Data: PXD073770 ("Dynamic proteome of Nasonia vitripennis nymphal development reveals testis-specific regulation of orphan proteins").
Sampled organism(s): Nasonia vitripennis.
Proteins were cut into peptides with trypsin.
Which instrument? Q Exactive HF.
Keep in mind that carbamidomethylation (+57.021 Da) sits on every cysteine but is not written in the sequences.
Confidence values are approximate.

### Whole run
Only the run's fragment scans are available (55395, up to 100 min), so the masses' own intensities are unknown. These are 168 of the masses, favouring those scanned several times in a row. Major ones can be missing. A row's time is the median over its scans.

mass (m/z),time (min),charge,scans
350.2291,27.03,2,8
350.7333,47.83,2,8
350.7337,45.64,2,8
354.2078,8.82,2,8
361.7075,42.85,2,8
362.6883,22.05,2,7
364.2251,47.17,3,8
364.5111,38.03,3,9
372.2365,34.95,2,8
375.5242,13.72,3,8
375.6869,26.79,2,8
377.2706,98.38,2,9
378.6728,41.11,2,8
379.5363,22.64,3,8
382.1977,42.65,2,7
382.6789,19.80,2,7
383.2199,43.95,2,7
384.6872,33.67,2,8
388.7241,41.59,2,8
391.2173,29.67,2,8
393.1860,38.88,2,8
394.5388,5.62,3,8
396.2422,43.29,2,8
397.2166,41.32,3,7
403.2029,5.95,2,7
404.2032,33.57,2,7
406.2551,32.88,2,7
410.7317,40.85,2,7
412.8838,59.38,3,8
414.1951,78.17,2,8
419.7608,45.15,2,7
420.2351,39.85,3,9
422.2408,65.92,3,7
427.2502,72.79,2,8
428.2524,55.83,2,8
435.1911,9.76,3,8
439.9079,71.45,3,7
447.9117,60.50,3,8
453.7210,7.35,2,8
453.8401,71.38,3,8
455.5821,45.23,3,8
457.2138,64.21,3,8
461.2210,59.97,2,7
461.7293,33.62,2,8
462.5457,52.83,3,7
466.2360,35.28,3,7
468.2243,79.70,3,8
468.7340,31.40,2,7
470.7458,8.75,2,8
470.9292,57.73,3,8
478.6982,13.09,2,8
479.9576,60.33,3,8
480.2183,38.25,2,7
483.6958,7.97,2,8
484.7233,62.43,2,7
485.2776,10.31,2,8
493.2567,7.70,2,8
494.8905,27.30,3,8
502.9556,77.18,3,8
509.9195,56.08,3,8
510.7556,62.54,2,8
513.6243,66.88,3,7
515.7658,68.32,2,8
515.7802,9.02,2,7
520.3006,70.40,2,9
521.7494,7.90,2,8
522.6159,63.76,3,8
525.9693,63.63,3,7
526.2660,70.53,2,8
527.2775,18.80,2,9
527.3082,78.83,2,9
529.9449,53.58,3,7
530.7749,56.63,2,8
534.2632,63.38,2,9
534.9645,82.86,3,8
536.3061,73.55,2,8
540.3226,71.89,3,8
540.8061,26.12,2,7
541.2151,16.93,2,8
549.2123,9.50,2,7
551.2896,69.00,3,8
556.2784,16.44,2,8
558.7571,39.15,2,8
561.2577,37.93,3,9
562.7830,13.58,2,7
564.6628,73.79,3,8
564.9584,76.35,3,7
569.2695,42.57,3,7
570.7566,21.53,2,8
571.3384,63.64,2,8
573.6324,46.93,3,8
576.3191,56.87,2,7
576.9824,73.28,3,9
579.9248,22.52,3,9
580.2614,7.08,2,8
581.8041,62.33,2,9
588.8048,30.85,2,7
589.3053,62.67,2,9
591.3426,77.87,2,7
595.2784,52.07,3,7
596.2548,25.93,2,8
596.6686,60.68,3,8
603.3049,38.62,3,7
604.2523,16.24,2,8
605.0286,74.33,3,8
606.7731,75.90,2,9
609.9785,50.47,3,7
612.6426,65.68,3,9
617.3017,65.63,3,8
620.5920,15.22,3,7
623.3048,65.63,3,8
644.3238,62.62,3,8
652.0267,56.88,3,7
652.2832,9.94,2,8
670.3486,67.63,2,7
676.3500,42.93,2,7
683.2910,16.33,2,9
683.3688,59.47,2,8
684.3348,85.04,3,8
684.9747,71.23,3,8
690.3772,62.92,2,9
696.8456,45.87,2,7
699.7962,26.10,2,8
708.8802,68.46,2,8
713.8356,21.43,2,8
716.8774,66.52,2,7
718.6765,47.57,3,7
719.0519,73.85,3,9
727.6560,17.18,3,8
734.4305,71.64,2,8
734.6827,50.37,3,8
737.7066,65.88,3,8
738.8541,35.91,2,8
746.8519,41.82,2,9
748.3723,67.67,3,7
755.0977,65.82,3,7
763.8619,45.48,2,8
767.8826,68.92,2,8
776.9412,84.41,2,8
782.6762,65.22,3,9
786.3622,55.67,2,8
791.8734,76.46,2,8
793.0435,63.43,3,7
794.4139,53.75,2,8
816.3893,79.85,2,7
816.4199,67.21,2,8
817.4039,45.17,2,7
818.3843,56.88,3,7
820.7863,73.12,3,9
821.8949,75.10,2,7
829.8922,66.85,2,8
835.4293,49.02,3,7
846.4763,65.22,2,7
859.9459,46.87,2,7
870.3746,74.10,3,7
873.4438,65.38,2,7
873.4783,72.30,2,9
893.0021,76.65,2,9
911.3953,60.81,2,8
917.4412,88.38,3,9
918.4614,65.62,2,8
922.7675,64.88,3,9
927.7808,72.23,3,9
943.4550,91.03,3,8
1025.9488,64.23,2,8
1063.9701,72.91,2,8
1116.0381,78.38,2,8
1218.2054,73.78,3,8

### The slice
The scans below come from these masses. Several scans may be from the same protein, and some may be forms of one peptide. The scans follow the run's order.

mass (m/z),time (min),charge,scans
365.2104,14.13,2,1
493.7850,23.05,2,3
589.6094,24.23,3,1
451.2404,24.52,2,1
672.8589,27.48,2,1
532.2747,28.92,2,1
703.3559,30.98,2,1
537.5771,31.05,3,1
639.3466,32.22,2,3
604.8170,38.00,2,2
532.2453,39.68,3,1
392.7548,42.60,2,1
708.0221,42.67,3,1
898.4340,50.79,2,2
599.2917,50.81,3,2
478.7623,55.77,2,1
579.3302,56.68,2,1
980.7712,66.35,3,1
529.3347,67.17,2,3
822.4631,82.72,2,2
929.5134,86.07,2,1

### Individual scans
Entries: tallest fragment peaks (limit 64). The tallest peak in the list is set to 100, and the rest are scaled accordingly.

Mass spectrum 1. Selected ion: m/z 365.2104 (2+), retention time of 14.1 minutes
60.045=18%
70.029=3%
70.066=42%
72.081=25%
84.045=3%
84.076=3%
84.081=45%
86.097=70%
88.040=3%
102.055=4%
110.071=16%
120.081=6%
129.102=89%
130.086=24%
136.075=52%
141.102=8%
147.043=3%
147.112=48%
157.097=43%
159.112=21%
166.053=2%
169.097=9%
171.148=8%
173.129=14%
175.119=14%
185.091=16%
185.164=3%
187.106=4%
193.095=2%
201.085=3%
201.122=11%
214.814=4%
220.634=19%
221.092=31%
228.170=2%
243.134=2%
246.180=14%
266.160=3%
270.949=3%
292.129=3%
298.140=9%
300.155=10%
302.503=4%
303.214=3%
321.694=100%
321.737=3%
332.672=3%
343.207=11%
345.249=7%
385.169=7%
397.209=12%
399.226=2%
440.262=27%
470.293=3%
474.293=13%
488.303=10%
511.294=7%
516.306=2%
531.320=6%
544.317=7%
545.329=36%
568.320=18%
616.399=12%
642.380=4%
Interpreted peaks: 60.045 is a1, 70.066 is imm. P, 72.081 is imm. V, 84.045 is imm. E-H2O, 84.081 is imm. K-NH3, 102.055 is imm. E, 129.102 is y1-H2O, 130.086 is y1-NH3, 147.112 is y1, 157.097 is a2, 185.091 is b2, 228.170 is y2-H2O, 246.180 is y2, 298.140 is internal PAE, 300.155 is internal AEV, 321.694 is y6 2+, 345.249 is y3, 385.169 is b4, 397.209 is internal PAEV, 399.226 is internal AEVV, 474.293 is y4, 545.329 is y5, 642.380 is y6
Best match: SPAEVVK 99%
Protein: Protein Mo25 (100122951, A0A7M7HEY4)
Likely co-fragmented peptide: YGAPPAR, charge 2, m/z 366.20; its peaks: 175.119 is y1, 221.092 is b2, 292.129 is b3, 343.207 is y3, 440.262 is y4, 511.294 is y5, 568.320 is y6

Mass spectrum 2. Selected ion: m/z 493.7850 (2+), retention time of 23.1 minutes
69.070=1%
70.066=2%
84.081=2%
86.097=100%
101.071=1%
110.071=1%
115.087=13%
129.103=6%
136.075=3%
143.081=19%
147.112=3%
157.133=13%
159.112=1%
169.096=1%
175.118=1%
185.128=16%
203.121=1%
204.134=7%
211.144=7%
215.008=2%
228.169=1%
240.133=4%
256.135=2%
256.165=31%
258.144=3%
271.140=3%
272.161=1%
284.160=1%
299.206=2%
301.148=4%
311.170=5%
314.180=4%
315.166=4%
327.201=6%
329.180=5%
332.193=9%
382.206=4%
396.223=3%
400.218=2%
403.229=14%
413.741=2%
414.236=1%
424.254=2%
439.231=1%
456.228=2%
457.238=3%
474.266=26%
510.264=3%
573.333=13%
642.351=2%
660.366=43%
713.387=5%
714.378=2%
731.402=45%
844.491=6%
Interpreted peaks: 84.081 is imm. K-NH3, 86.097 is imm. L/I, 101.071 is imm. Q, 115.087 is a2, 129.103 is y1-H2O, 143.081 is b2, 147.112 is y1, 157.133 is internal AI-CO, 185.128 is internal AI, 204.134 is y2, 228.169 is a3, 240.133 is internal ASV-H2O, 256.165 is b3, 258.144 is internal ASV, 271.140 is internal AAQ, 272.161 is internal IAS, 299.206 is a4, 314.180 is y3-H2O, 315.166 is y3-NH3, 327.201 is b4, 329.180 is internal ASVA, 332.193 is y3, 396.223 is b5-H2O, 403.229 is y4, 413.741 is y9-H2O 2+, 414.236 is b5, 457.238 is y5-NH3, 474.266 is y5, 573.333 is y6, 642.351 is y7-H2O, 660.366 is y7, 713.387 is y8-H2O, 714.378 is y8-NH3, 731.402 is y8, 844.491 is y9
Best match: AAIASVAAQGK 99%
Protein: Phosphoglycerate mutase (A0A7M7G4Q8)

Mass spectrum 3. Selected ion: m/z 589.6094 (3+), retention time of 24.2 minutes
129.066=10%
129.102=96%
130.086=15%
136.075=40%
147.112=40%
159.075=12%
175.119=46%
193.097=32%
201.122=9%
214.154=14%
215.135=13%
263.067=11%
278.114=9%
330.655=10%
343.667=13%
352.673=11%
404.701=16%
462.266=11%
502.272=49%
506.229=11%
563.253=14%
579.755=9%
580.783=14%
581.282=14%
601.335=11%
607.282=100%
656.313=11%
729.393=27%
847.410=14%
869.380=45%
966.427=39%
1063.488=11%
Interpreted peaks: 129.102 is y1-H2O, 130.086 is y1-NH3, 147.112 is y1, 343.667 is b6-H2O 2+, 352.673 is b6 2+, 506.229 is b4, 563.253 is b10-NH3 2+, 580.783 is y10 2+, 581.282 is y10 2+ isotope, 607.282 is b5, 869.380 is y7, 966.427 is y8, 1063.488 is y9
Best match: RSFDTPPPPM[Oxidation]EPDHK 90%
Protein: Phosphoglycerate mutase (A0A7M7G4Q8)

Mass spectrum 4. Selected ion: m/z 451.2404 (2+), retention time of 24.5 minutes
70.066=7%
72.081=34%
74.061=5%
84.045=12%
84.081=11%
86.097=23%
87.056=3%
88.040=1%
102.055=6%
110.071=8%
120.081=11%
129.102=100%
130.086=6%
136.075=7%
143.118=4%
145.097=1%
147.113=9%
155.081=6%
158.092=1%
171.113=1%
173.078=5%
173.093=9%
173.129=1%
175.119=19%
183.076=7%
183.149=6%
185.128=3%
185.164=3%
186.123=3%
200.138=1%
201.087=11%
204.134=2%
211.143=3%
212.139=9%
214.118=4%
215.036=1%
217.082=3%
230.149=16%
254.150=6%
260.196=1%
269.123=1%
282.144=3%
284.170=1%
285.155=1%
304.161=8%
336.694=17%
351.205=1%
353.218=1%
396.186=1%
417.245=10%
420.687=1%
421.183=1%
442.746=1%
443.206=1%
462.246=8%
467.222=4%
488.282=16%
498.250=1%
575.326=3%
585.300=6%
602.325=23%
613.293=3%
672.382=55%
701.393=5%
Interpreted peaks: 72.081 is imm. V, 84.045 is imm. E-H2O, 86.097 is imm. L/I, 87.056 is imm. N, 102.055 is a1, 158.092 is y1-NH3, 173.093 is a2, 175.119 is y1, 183.076 is b2-H2O, 201.087 is b2, 282.144 is b3-H2O, 285.155 is internal AVN, 304.161 is y2, 396.186 is b4-H2O, 417.245 is y3, 467.222 is b5-H2O, 488.282 is y4, 585.300 is y5-NH3, 602.325 is y5, 701.393 is y6
Best match: EAVNALER 99%
Protein: Protein Mo25 (100122951, A0A7M7HEY4)

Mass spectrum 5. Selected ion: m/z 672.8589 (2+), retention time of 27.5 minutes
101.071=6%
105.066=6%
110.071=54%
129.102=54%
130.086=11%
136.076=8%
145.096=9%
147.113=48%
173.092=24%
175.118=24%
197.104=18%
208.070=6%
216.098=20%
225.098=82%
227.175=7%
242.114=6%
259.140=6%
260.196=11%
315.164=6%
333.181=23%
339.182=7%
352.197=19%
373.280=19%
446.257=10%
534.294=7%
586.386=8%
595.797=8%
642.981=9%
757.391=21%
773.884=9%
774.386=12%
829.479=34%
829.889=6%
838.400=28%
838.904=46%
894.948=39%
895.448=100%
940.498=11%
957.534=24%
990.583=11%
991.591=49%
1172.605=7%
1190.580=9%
Interpreted peaks: 101.071 is imm. Q, 129.102 is y1-H2O, 130.086 is y1-NH3, 145.096 is a2, 147.113 is y1, 173.092 is b2, 242.114 is b3-H2O, 260.196 is y2, 373.280 is y3, 534.294 is y9-H2O 2+, 586.386 is y5, 829.479 is y7, 940.498 is y8-NH3, 957.534 is y8
Best match: ATSQQNENVIIK 99%
Protein: CD109 antigen (A0A7M7QNJ2)

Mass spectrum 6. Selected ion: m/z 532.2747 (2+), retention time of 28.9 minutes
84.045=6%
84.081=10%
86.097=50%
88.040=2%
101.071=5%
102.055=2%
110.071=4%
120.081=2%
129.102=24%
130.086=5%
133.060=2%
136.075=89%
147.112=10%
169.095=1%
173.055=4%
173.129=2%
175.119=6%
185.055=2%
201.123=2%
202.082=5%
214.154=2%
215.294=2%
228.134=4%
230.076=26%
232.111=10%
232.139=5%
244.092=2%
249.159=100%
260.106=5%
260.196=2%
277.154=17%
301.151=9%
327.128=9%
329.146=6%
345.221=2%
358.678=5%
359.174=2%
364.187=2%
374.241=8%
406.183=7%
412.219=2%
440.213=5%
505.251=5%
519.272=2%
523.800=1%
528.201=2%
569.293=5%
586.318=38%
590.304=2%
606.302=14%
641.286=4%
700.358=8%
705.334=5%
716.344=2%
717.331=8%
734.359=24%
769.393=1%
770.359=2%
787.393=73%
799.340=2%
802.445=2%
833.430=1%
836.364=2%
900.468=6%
Interpreted peaks: 84.081 is imm. K-NH3, 86.097 is imm. L/I, 88.040 is imm. D, 129.102 is y1-H2O, 130.086 is y1-NH3, 136.075 is imm. Y, 147.112 is y1, 173.129 is internal IS-CO, 201.123 is internal IS, 202.082 is internal SN, 228.134 is internal NL, 230.076 is internal DN, 249.159 is a2, 260.196 is y2, 277.154 is b2, 327.128 is internal NPD, 364.187 is b3, 374.241 is y3, 412.219 is internal ISNP, 440.213 is internal PDNL, 569.293 is y5-NH3, 586.318 is y5, 700.358 is y6, 770.359 is y7-NH3, 787.393 is y7, 900.468 is y8
Best match: YISNPDNLK 99%
Protein: Protein Mo25 (100122951, A0A7M7HEY4)

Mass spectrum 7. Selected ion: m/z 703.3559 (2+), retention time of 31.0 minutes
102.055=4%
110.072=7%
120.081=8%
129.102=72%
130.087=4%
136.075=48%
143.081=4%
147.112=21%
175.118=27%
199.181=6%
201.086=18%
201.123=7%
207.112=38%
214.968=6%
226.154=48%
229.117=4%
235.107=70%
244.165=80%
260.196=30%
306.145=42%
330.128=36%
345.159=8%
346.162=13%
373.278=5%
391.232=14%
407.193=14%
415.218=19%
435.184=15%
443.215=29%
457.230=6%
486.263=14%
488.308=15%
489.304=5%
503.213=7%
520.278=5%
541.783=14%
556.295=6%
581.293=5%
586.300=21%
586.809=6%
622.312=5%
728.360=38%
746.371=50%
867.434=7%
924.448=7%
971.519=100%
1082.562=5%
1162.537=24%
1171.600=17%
Interpreted peaks: 102.055 is imm. E, 120.081 is imm. F, 129.102 is y1-H2O, 130.087 is y1-NH3, 136.075 is imm. Y, 143.081 is internal AA, 147.112 is y1, 201.086 is internal AE, 207.112 is a2, 226.154 is y2-H2O, 235.107 is b2, 244.165 is y2, 306.145 is b3, 391.232 is y3, 407.193 is a4, 435.184 is b4, 486.263 is y8 2+, 503.213 is internal PEEF, 520.278 is y4, 541.783 is y9-H2O 2+, 581.293 is internal PKPEE, 586.300 is y10 2+, 728.360 is y6-H2O, 746.371 is y6, 971.519 is y8, 1082.562 is y9-H2O, 1162.537 is b10, 1171.600 is y10
Best match: YAAEPKPEEFPK 99%
Protein: Phosphoglycerate mutase (A0A7M7G4Q8)

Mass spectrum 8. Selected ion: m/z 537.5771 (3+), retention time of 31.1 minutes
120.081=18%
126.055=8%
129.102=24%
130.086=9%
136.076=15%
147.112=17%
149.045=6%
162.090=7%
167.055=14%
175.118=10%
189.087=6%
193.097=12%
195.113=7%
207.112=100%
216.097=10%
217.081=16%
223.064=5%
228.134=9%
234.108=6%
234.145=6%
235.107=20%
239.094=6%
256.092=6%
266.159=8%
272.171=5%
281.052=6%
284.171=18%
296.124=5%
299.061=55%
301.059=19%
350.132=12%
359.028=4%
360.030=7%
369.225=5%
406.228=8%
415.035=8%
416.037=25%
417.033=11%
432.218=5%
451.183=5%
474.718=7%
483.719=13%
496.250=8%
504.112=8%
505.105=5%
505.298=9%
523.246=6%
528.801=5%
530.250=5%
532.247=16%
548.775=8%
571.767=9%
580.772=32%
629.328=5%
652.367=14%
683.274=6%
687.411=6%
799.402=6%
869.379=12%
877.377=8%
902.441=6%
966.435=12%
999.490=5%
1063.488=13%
Relative to scan 3, this peptide measures about 156.10 Da lighter. Recurring here: scan 3's y1, y7, y8, y9 and y10 2+. Moved by the same mass: scan 3's b4 to 350.132 (b3 here), b5 to 451.183 (b4 here).
Interpreted peaks: 120.081 is imm. F, 129.102 is y1-H2O, 130.086 is y1-NH3, 147.112 is y1, 189.087 is internal DT-CO, 195.113 is internal PP, 207.112 is a2, 217.081 is internal DT, 235.107 is b2, 266.159 is y2-H2O, 284.171 is y2, 350.132 is b3, 451.183 is b4, 474.718 is y8-H2O 2+, 483.719 is y8 2+, 496.250 is y4, 523.246 is y9-H2O 2+, 532.247 is y9 2+, 548.775 is y10-CH4SO 2+, 571.767 is y10-H2O 2+, 580.772 is y10 2+, 869.379 is y7, 966.435 is y8, 999.490 is y9-CH4SO, 1063.488 is y9
Best match: SFDTPPPPM[Oxidation]EPDHK 99%
Protein: Phosphoglycerate mutase (A0A7M7G4Q8)

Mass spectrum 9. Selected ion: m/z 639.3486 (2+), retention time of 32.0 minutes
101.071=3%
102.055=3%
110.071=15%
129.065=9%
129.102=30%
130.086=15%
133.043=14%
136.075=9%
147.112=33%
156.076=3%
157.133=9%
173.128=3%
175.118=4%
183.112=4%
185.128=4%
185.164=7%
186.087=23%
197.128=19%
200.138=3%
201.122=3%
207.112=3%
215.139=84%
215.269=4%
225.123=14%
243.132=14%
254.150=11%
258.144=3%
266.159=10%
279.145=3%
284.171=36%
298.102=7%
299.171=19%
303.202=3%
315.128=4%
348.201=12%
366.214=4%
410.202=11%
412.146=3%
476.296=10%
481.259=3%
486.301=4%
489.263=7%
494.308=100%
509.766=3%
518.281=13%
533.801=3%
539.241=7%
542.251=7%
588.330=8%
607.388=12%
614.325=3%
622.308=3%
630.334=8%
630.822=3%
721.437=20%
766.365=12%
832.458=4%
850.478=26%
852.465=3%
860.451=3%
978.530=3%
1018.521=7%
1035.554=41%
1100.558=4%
Interpreted peaks: 101.071 is imm. Q, 102.055 is a1, 110.071 is imm. H, 129.102 is y1-H2O, 130.086 is y1-NH3, 147.112 is y1, 186.087 is internal GQ, 215.139 is a2, 225.123 is b2-H2O, 243.132 is b2, 266.159 is y2-H2O, 284.171 is y2, 299.171 is internal IGQ, 315.128 is internal GQE, 348.201 is internal PIH, 410.202 is b4-H2O, 476.296 is y4-H2O, 481.259 is y8-NH3 2+, 494.308 is y4, 509.766 is y9-NH3 2+, 518.281 is y9 2+, 539.241 is b5-H2O, 607.388 is y5, 630.334 is precursor-H2O 2+, 630.822 is precursor-NH3 2+, 721.437 is y6, 766.365 is b7-H2O, 832.458 is y7-H2O, 850.478 is y7, 978.530 is y8, 1018.521 is y9-NH3, 1035.554 is y9
Best match: EIGQENIPIHK 99%
Protein: Phosphoglycerate mutase (A0A7M7G4Q8)

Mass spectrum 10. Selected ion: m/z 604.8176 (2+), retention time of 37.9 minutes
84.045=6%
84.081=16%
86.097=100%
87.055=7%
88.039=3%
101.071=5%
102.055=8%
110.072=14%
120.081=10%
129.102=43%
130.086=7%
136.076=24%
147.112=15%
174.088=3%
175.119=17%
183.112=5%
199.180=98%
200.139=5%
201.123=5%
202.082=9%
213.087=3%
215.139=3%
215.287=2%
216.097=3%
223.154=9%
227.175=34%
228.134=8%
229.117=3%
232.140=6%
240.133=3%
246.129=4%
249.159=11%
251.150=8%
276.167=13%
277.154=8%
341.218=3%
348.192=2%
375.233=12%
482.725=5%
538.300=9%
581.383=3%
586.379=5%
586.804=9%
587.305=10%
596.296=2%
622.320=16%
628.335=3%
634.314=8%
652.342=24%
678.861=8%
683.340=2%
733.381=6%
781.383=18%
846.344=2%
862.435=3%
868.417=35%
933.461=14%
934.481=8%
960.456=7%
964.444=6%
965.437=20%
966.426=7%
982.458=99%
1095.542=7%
Interpreted peaks: 84.045 is imm. E-H2O, 86.097 is imm. L/I, 87.055 is imm. N, 102.055 is imm. E, 136.076 is imm. Y, 174.088 is internal NS-CO, 175.119 is y1, 183.112 is internal VT-H2O, 199.180 is a2, 200.139 is internal LN-CO, 201.123 is internal VT, 202.082 is internal NS, 227.175 is b2, 228.134 is internal LN, 276.167 is y2, 341.218 is b3, 375.233 is y3, 482.725 is y8-H2O 2+, 538.300 is y4, 652.342 is y5, 781.383 is y6, 868.417 is y7, 933.461 is b8, 964.444 is y8-H2O, 965.437 is y8-NH3, 982.458 is y8, 1095.542 is y9
Best match: LLNSENYVTR 99%
Protein: Protein Mo25 (100122951, A0A7M7HEY4)

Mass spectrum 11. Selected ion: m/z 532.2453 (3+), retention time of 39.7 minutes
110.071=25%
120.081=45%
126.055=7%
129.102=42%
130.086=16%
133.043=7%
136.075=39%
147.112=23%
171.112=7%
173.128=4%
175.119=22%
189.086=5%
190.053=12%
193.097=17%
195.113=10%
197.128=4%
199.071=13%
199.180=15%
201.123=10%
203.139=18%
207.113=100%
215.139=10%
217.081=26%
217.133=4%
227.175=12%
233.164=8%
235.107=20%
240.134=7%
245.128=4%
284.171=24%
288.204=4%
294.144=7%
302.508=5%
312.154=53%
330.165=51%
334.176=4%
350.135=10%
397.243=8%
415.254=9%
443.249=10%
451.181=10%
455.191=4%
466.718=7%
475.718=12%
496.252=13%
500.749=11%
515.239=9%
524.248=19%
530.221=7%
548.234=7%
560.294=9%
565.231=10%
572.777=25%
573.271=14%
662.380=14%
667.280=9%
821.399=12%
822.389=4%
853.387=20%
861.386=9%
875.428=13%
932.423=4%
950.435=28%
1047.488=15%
Relative to scan 8, this peptide measures about 16.00 Da lighter. The peaks in common include scan 8's b2, b3, b4, y1, y2 and y4. Shifted by that mass, divided by the ion's charge: that scan's y7 to 853.387, y8 to 950.435, y8 2+ to 475.718, y9 to 1047.488, y9 2+ to 524.248.
Interpreted peaks: 110.071 is imm. H, 120.081 is imm. F, 129.102 is y1-H2O, 130.086 is y1-NH3, 147.112 is y1, 189.086 is internal DT-CO, 195.113 is internal PP, 199.071 is internal DT-H2O, 207.113 is a2, 217.081 is internal DT, 235.107 is b2, 284.171 is y2, 350.135 is b3, 451.181 is b4, 455.191 is internal PPME, 466.718 is y8-H2O 2+, 475.718 is y8 2+, 496.252 is y4, 515.239 is y9-H2O 2+, 524.248 is y9 2+, 530.221 is b5-H2O, 548.234 is b5, 572.777 is y10 2+, 853.387 is y7, 932.423 is y8-H2O, 950.435 is y8, 1047.488 is y9
Best match: SFDTPPPPMEPDHK 99%
Protein: Phosphoglycerate mutase (A0A7M7G4Q8)

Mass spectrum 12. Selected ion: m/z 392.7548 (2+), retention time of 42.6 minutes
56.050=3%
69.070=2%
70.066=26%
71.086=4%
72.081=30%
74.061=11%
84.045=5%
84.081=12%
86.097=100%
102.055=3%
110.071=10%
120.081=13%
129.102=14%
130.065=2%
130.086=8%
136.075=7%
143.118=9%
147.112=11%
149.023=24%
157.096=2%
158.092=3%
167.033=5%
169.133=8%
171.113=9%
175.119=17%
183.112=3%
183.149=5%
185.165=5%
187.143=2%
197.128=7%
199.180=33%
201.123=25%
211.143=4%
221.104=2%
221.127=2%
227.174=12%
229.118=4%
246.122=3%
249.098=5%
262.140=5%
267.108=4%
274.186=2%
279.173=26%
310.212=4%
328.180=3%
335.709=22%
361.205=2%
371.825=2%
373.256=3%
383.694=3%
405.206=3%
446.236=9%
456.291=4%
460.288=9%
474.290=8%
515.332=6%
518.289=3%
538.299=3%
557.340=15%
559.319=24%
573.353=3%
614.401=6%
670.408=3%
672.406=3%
Interpreted peaks: 70.066 is imm. P, 72.081 is imm. V, 84.081 is imm. K-NH3, 86.097 is imm. L/I, 129.102 is y1-H2O, 130.086 is y1-NH3, 147.112 is y1, 183.149 is a2, 211.143 is b2, 262.140 is y2, 310.212 is b3, 335.709 is y6 2+, 361.205 is y3, 474.290 is y4, 573.353 is y5, 670.408 is y6
Best match: LPVLVDK isolated at M+1 90%; else VAVNILR 5%
The fragments do not clearly separate these candidates.
Protein: Uncharacterized protein (A0A7M7J117)

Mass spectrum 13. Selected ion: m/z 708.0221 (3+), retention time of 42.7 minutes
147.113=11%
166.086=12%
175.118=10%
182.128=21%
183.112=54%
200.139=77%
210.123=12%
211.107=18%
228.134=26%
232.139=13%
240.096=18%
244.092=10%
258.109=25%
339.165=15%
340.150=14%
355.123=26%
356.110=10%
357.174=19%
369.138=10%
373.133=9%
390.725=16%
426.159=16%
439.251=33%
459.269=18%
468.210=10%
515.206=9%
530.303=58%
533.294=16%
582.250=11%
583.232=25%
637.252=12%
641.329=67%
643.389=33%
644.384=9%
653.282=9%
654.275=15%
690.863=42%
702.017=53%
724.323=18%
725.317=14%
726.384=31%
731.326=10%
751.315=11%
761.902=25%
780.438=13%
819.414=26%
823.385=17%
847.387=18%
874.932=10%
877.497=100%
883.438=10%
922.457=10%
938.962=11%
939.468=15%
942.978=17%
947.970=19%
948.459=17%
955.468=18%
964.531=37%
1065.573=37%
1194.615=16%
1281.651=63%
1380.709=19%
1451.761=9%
Interpreted peaks: 175.118 is y1, 200.139 is a2, 210.123 is b2-H2O, 211.107 is b2-NH3, 228.134 is b2, 232.139 is y2, 240.096 is internal EQ-H2O, 244.092 is internal QD, 258.109 is internal EQ, 339.165 is b3-H2O, 340.150 is b3-NH3, 355.123 is internal EQD-H2O, 357.174 is b3, 373.133 is internal EQD, 390.725 is y7 2+, 439.251 is y8 2+, 459.269 is y4, 468.210 is b4-NH3, 530.303 is y5, 533.294 is y10 2+, 582.250 is b5-H2O, 583.232 is b5-NH3, 641.329 is y12 2+, 643.389 is y6, 653.282 is b6-H2O, 654.275 is b6-NH3, 690.863 is y13 2+, 702.017 is precursor-H2O 3+, 724.323 is b7-H2O, 725.317 is b7-NH3, 726.384 is y14 2+, 731.326 is b14-H2O 2+, 761.902 is y15 2+, 780.438 is y7, 819.414 is y16 2+, 823.385 is b8-H2O, 874.932 is y17-NH3 2+, 877.497 is y8, 883.438 is y17 2+, 938.962 is y18-H2O 2+, 939.468 is y18-H2O 2+ isotope, 947.970 is y18 2+, 964.531 is y9, 1065.573 is y10, 1194.615 is y11, 1281.651 is y12, 1380.709 is y13, 1451.761 is y14
Best match: QVEQDAAVSETSPHIANIGR 99%
Protein: F-actin-capping protein subunit beta (A0A7M7G8J2)

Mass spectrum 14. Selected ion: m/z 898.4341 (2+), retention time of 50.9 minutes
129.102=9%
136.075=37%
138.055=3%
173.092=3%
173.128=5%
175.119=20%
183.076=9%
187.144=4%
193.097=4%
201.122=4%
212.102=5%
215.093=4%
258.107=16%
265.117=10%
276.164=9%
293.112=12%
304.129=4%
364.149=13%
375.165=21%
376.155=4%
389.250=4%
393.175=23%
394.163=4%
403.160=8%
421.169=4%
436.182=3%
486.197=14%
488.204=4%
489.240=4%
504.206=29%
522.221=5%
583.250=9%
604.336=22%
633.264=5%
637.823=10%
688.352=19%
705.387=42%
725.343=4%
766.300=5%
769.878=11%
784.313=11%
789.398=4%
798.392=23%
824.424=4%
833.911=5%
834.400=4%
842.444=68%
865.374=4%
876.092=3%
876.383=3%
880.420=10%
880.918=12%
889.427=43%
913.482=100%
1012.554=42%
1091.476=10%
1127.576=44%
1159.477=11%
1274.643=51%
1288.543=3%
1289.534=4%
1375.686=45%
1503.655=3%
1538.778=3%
Interpreted peaks: 136.075 is imm. Y, 173.092 is a2, 175.119 is y1, 183.076 is b2-H2O, 258.107 is b3, 265.117 is internal YT, 276.164 is y2, 364.149 is internal TFD, 389.250 is y3, 393.175 is a4, 403.160 is b4-H2O, 421.169 is b4, 504.206 is b5-H2O, 522.221 is b5, 604.336 is y5, 637.823 is y11 2+, 688.352 is y12 2+, 705.387 is y6, 766.300 is b7-H2O, 769.878 is y13 2+, 784.313 is b7, 798.392 is y14 2+, 824.424 is y7-H2O, 833.911 is y15 2+, 842.444 is y7, 865.374 is b8-H2O, 889.427 is precursor-H2O 2+, 913.482 is y8, 1012.554 is y9, 1091.476 is b10, 1127.576 is y10, 1274.643 is y11, 1375.686 is y12, 1503.655 is b14-NH3
Best match: EAGYTFDVAHTSQLTR 99%
Protein: Phosphoglycerate mutase (A0A7M7G4Q8)

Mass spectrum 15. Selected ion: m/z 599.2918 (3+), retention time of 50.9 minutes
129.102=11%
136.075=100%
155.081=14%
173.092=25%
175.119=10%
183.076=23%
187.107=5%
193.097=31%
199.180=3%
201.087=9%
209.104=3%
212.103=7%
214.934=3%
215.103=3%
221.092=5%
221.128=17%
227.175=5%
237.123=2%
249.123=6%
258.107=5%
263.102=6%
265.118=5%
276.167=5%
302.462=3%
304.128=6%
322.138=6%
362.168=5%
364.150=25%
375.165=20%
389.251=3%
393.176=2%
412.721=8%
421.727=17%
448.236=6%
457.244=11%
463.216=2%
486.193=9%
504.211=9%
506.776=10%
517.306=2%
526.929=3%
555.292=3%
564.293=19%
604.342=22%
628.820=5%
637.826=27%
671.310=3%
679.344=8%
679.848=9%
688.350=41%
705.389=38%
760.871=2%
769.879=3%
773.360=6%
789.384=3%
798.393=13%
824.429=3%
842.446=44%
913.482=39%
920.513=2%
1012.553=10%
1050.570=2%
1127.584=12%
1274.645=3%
The same neutral mass as scan 14, in a different charge state and at about the same time. Shared peaks include that scan's y8, y9, y10, y11, y11 2+, y12 2+, y13 2+ and y14 2+.
Interpreted peaks: 136.075 is imm. Y, 173.092 is a2, 175.119 is y1, 183.076 is b2-H2O, 187.107 is internal DV-CO, 193.097 is internal GY-CO, 201.087 is b2, 209.104 is internal AH, 215.103 is internal DV, 221.092 is internal GY, 221.128 is internal TF-CO, 237.123 is internal YT-CO, 249.123 is internal TF, 258.107 is b3, 263.102 is internal FD, 265.118 is internal YT, 276.167 is y2, 304.128 is internal GYT-H2O, 322.138 is internal GYT, 362.168 is internal FDV, 364.150 is internal TFD, 389.251 is y3, 393.176 is internal AGYT, 412.721 is y7-H2O 2+, 421.727 is y7 2+, 448.236 is y8-H2O 2+, 457.244 is y8 2+, 463.216 is internal TFDV, 504.211 is b5-H2O, 506.776 is y9 2+, 517.306 is y4, 555.292 is y10-H2O 2+, 564.293 is y10 2+, 604.342 is y5, 628.820 is y11-H2O 2+, 637.826 is y11 2+, 679.344 is y12-H2O 2+, 679.848 is y12-H2O 2+ isotope, 688.350 is y12 2+, 705.389 is y6, 760.871 is y13-H2O 2+, 769.879 is y13 2+, 789.384 is y14-H2O 2+, 798.393 is y14 2+, 824.429 is y7-H2O, 842.446 is y7, 913.482 is y8, 1012.553 is y9, 1127.584 is y10, 1274.645 is y11
Best match: EAGYTFDVAHTSQLTR 99%
Protein: Phosphoglycerate mutase (A0A7M7G4Q8)

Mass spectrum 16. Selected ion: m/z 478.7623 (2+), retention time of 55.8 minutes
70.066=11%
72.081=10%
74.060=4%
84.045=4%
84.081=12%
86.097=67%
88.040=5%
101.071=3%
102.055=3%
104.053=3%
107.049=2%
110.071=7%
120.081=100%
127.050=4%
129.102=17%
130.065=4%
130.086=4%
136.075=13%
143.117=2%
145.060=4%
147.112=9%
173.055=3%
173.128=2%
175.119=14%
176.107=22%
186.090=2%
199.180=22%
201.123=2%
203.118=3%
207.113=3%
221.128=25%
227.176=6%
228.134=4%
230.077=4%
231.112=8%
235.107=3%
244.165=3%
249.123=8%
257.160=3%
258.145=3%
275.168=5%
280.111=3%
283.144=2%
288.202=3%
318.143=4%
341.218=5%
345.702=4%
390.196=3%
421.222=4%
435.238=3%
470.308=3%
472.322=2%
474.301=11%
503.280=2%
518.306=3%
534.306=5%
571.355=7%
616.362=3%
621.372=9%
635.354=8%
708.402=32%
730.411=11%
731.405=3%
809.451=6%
Interpreted peaks: 72.081 is imm. V, 74.060 is imm. T, 86.097 is imm. L/I, 120.081 is imm. F, 175.119 is y1, 207.113 is internal SF-CO, 221.128 is a2, 231.112 is b2-H2O, 235.107 is internal SF, 249.123 is b2, 288.202 is y2, 318.143 is b3-H2O, 345.702 is y6-H2O 2+, 474.301 is y4, 621.372 is y5, 708.402 is y6, 809.451 is y7
Best match: FTSFSVIR 99%
Protein: Uncharacterized protein (100115831, A0A7M7H1W5)
Likely co-fragmented peptide: IINLLDQK, charge 2, m/z 478.79; its peaks: 147.112 is y1, 227.176 is b2, 341.218 is b3, 390.196 is y3, 503.280 is y4, 616.362 is y5, 730.411 is y6

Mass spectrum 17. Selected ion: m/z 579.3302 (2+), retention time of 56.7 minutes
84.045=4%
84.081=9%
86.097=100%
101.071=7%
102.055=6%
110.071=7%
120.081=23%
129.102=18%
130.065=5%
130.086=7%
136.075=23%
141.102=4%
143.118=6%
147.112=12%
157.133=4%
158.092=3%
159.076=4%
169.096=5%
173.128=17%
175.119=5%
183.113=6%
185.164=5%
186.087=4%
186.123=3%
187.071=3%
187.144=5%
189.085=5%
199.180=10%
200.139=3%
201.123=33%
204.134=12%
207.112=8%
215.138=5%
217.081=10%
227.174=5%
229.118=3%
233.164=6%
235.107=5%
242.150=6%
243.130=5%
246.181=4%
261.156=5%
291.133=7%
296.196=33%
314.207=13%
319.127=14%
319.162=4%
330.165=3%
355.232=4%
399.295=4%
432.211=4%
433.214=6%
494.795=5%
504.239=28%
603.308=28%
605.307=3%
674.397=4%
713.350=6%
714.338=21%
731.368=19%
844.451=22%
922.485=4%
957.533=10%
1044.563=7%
Interpreted peaks: 84.045 is imm. Q-NH3, 84.081 is imm. K-NH3, 86.097 is imm. L/I, 101.071 is imm. Q, 129.102 is y1-H2O, 130.086 is y1-NH3, 147.112 is y1, 158.092 is internal GQ-CO, 173.128 is a2, 183.113 is b2-H2O, 186.087 is internal GQ, 186.123 is y2-H2O, 199.180 is internal LL-CO, 201.123 is b2, 204.134 is y2, 227.174 is internal LL, 242.150 is internal LQ, 296.196 is b3-H2O, 314.207 is b3, 319.162 is y3, 355.232 is internal LLQ, 504.239 is y5, 603.308 is y6, 713.350 is y7-H2O, 714.338 is y7-NH3, 731.368 is y7, 844.451 is y8, 957.533 is y9, 1044.563 is y10
Best match: LSLLQVGQDGK 99%
Protein: Uncharacterized protein (100115831, A0A7M7H1W5)

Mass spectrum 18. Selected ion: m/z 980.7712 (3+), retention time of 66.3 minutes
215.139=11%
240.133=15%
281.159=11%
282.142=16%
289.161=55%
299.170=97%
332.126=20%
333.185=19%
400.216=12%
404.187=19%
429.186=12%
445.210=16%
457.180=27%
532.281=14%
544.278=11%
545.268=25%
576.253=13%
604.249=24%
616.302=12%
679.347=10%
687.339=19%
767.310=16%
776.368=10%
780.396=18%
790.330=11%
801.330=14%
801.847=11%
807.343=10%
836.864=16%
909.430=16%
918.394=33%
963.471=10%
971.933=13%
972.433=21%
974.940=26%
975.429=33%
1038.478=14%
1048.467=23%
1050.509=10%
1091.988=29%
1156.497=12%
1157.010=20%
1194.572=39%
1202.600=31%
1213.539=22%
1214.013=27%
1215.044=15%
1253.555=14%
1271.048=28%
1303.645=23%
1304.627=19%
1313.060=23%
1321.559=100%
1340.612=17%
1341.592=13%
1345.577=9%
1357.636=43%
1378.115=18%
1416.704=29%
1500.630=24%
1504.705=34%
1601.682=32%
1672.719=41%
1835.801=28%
Interpreted peaks: 215.139 is internal IT, 281.159 is b3-H2O, 282.142 is b3-NH3, 289.161 is y2, 299.170 is b3, 400.216 is b4, 404.187 is y3, 532.281 is y4, 679.347 is y5, 780.396 is y6, 836.864 is y14 2+, 909.430 is y7, 918.394 is y15 2+, 974.940 is y16 2+, 1038.478 is y8, 1048.467 is y17 2+, 1091.988 is y18 2+, 1156.497 is y19 2+, 1213.539 is y20 2+, 1253.555 is y10, 1271.048 is y21 2+, 1313.060 is y22-NH3 2+, 1321.559 is y22 2+, 1340.612 is y11, 1378.115 is y23 2+, 1500.630 is y12, 1601.682 is y13, 1672.719 is y14, 1835.801 is y15
Best match: NAITDNESFLYATCSSQEETFKDNR 99%
Protein: Uncharacterized protein (100115831, A0A7M7H1W5)
Likely co-fragmented peptide: DFGHFYGSSYIAAPDGTR, charge 2, m/z 980.95; its peaks: 333.185 is y3, 457.180 is b4, 545.268 is y5, 604.249 is b5, 616.302 is y6, 687.339 is y7, 767.310 is b6, 1194.572 is y12, 1345.577 is b12, 1357.636 is y13, 1504.705 is y14

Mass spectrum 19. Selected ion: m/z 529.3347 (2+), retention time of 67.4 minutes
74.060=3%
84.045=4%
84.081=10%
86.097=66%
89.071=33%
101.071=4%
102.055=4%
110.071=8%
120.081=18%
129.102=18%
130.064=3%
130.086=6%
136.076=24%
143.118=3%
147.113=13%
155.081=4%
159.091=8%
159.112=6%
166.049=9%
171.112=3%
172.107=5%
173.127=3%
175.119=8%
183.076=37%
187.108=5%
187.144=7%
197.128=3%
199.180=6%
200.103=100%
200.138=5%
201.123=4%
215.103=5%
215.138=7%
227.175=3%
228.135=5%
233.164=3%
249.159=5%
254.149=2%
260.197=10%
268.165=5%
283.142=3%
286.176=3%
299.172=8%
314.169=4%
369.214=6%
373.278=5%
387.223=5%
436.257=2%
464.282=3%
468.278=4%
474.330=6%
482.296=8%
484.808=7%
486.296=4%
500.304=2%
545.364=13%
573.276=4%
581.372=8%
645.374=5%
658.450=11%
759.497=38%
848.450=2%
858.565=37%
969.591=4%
Interpreted peaks: 74.060 is imm. T, 84.045 is imm. Q-NH3, 84.081 is imm. K-NH3, 86.097 is imm. L/I, 101.071 is imm. Q, 129.102 is y1-H2O, 130.086 is y1-NH3, 147.113 is y1, 172.107 is a2, 173.127 is internal VT-CO, 183.076 is b2-NH3, 187.144 is internal TL-CO, 197.128 is internal TL-H2O, 199.180 is internal IL-CO, 200.103 is b2, 200.138 is internal QV-CO, 201.123 is internal VT, 215.138 is internal TL, 227.175 is internal IL, 228.135 is internal QV, 260.197 is y2, 268.165 is internal TLA-H2O, 286.176 is internal TLA, 299.172 is b3, 373.278 is y3, 387.223 is internal TLAT, 474.330 is y4, 484.808 is y9-H2O 2+, 545.364 is y5, 658.450 is y6, 759.497 is y7, 858.565 is y8, 969.591 is y9-NH3
Best match: AQVTLATILK 99%
Protein: Phosphoglycerate mutase (A0A7M7G4Q8)

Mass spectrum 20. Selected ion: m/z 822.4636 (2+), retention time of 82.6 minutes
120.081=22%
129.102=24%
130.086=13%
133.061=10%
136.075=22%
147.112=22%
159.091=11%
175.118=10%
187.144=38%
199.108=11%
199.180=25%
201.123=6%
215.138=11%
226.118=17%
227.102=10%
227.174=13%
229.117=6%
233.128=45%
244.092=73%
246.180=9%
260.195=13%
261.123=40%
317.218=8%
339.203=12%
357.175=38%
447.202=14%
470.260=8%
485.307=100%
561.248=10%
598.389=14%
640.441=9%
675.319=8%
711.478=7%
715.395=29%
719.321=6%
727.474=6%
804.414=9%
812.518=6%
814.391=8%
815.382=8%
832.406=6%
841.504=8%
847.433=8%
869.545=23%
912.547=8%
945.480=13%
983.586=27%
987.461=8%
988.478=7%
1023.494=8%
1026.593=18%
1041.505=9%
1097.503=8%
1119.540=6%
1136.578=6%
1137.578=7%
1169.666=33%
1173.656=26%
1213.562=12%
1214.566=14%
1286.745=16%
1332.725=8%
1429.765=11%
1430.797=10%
Interpreted peaks: 129.102 is y1-H2O, 130.086 is y1-NH3, 136.075 is imm. Y, 147.112 is y1, 159.091 is imm. W, 187.144 is a2, 215.138 is b2, 260.195 is y2, 339.203 is internal IPQ, 447.202 is internal PYW, 485.307 is y4, 561.248 is internal PYWN, 598.389 is y5, 711.478 is y6, 715.395 is y12 2+, 812.518 is y7, 814.391 is b7-H2O, 815.382 is b7-NH3, 832.406 is b7, 869.545 is y8, 983.586 is y9, 1169.666 is y10, 1332.725 is y11, 1429.765 is y12
Best match: TLPYWNGTIIPQLK 99%
Protein: Phosphoglycerate mutase (A0A7M7G4Q8)

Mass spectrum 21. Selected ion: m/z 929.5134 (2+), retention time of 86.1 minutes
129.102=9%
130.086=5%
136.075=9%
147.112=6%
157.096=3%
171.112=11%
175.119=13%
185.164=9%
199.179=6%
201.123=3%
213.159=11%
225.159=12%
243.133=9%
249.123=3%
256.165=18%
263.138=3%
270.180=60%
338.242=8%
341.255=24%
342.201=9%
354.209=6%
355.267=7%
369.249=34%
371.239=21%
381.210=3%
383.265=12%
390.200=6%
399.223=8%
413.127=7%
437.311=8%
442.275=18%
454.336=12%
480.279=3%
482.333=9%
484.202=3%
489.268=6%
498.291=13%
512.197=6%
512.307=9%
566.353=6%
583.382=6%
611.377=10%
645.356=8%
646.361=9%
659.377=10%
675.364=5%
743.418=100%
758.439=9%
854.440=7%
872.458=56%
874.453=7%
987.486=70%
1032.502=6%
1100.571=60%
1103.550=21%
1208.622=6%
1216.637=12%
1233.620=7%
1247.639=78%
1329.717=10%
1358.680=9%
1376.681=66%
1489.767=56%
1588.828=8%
Interpreted peaks: 129.102 is internal GV-CO, 157.096 is internal GV, 171.112 is b2, 175.119 is y1, 185.164 is internal VL-CO, 213.159 is internal VL, 243.133 is internal LE, 256.165 is internal GVV, 270.180 is b3, 341.255 is a4, 342.201 is internal VLE, 354.209 is y3-NH3, 369.249 is b4, 371.239 is y3, 390.200 is internal LEF, 442.275 is y4, 454.336 is a5, 482.333 is b5, 489.268 is internal VLEF, 583.382 is a6, 611.377 is b6, 646.361 is y6, 743.418 is y7, 758.439 is b7, 872.458 is y8, 987.486 is y9, 1100.571 is y10, 1247.639 is y11, 1358.680 is y12-H2O, 1376.681 is y12, 1489.767 is y13, 1588.828 is y14
Best match: LGVVLEFIDEPGFAPVR 99%
Protein: Uncharacterized protein (100115831, A0A7M7H1W5)

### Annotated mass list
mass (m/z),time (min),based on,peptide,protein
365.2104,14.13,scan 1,SPAEVVK,Protein Mo25 (A0A7M7HEY4)
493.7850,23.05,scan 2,AAIASVAAQGK,Phosphoglycerate mutase (A0A7M7G4Q8)
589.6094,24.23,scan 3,RSFDTPPPPM[Oxidation]EPDHK,Phosphoglycerate mutase (A0A7M7G4Q8)
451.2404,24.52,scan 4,EAVNALER,Protein Mo25 (A0A7M7HEY4)
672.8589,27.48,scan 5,ATSQQNENVIIK,CD109 antigen (A0A7M7QNJ2)
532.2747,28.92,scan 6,YISNPDNLK,Protein Mo25 (A0A7M7HEY4)
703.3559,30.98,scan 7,YAAEPKPEEFPK,Phosphoglycerate mutase (A0A7M7G4Q8)
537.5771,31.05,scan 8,SFDTPPPPM[Oxidation]EPDHK,Phosphoglycerate mutase (A0A7M7G4Q8)
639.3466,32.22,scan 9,EIGQENIPIHK,Phosphoglycerate mutase (A0A7M7G4Q8)
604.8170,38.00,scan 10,LLNSENYVTR,Protein Mo25 (A0A7M7HEY4)
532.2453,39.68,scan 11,SFDTPPPPMEPDHK,Phosphoglycerate mutase (A0A7M7G4Q8)
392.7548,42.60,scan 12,LPVLVDK isolated at M+1,Uncharacterized protein (A0A7M7J117)
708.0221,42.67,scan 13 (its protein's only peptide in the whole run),QVEQDAAVSETSPHIANIGR,F-actin-capping protein subunit beta (A0A7M7G8J2) (rests on one peptide)
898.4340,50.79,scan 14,EAGYTFDVAHTSQLTR,Phosphoglycerate mutase (A0A7M7G4Q8)
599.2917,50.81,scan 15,EAGYTFDVAHTSQLTR,Phosphoglycerate mutase (A0A7M7G4Q8)
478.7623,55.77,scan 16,FTSFSVIR,Uncharacterized protein (A0A7M7H1W5)
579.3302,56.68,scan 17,LSLLQVGQDGK,Uncharacterized protein (A0A7M7H1W5)
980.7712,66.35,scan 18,NAITDNESFLYATCSSQEETFKDNR,Uncharacterized protein (A0A7M7H1W5)
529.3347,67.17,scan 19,AQVTLATILK,Phosphoglycerate mutase (A0A7M7G4Q8)
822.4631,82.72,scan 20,TLPYWNGTIIPQLK,Phosphoglycerate mutase (A0A7M7G4Q8)
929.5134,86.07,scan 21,LGVVLEFIDEPGFAPVR,Uncharacterized protein (A0A7M7H1W5)

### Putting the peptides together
- Scans 1, 4, 6 and 10: 4 peptides of Protein Mo25 (100122951, A0A7M7HEY4). These scans cover residues 39-45, 49-56, 243-252 and 275-283 of its 365 residues.
- Scans 2, 3, 7, 8, 9, 11, 14, 15, 19 and 20: 8 peptides of Phosphoglycerate mutase (A0A7M7G4Q8). These scans cover residues 47-83, 117-131, 142-153, 164-177 and 242-252 of its 254 residues.
- Scans 16, 17, 18 and 21: 4 peptides of Uncharacterized protein (100115831, A0A7M7H1W5). These scans cover residues 55-79, 246-256, 302-318 and 347-354 of its 436 residues.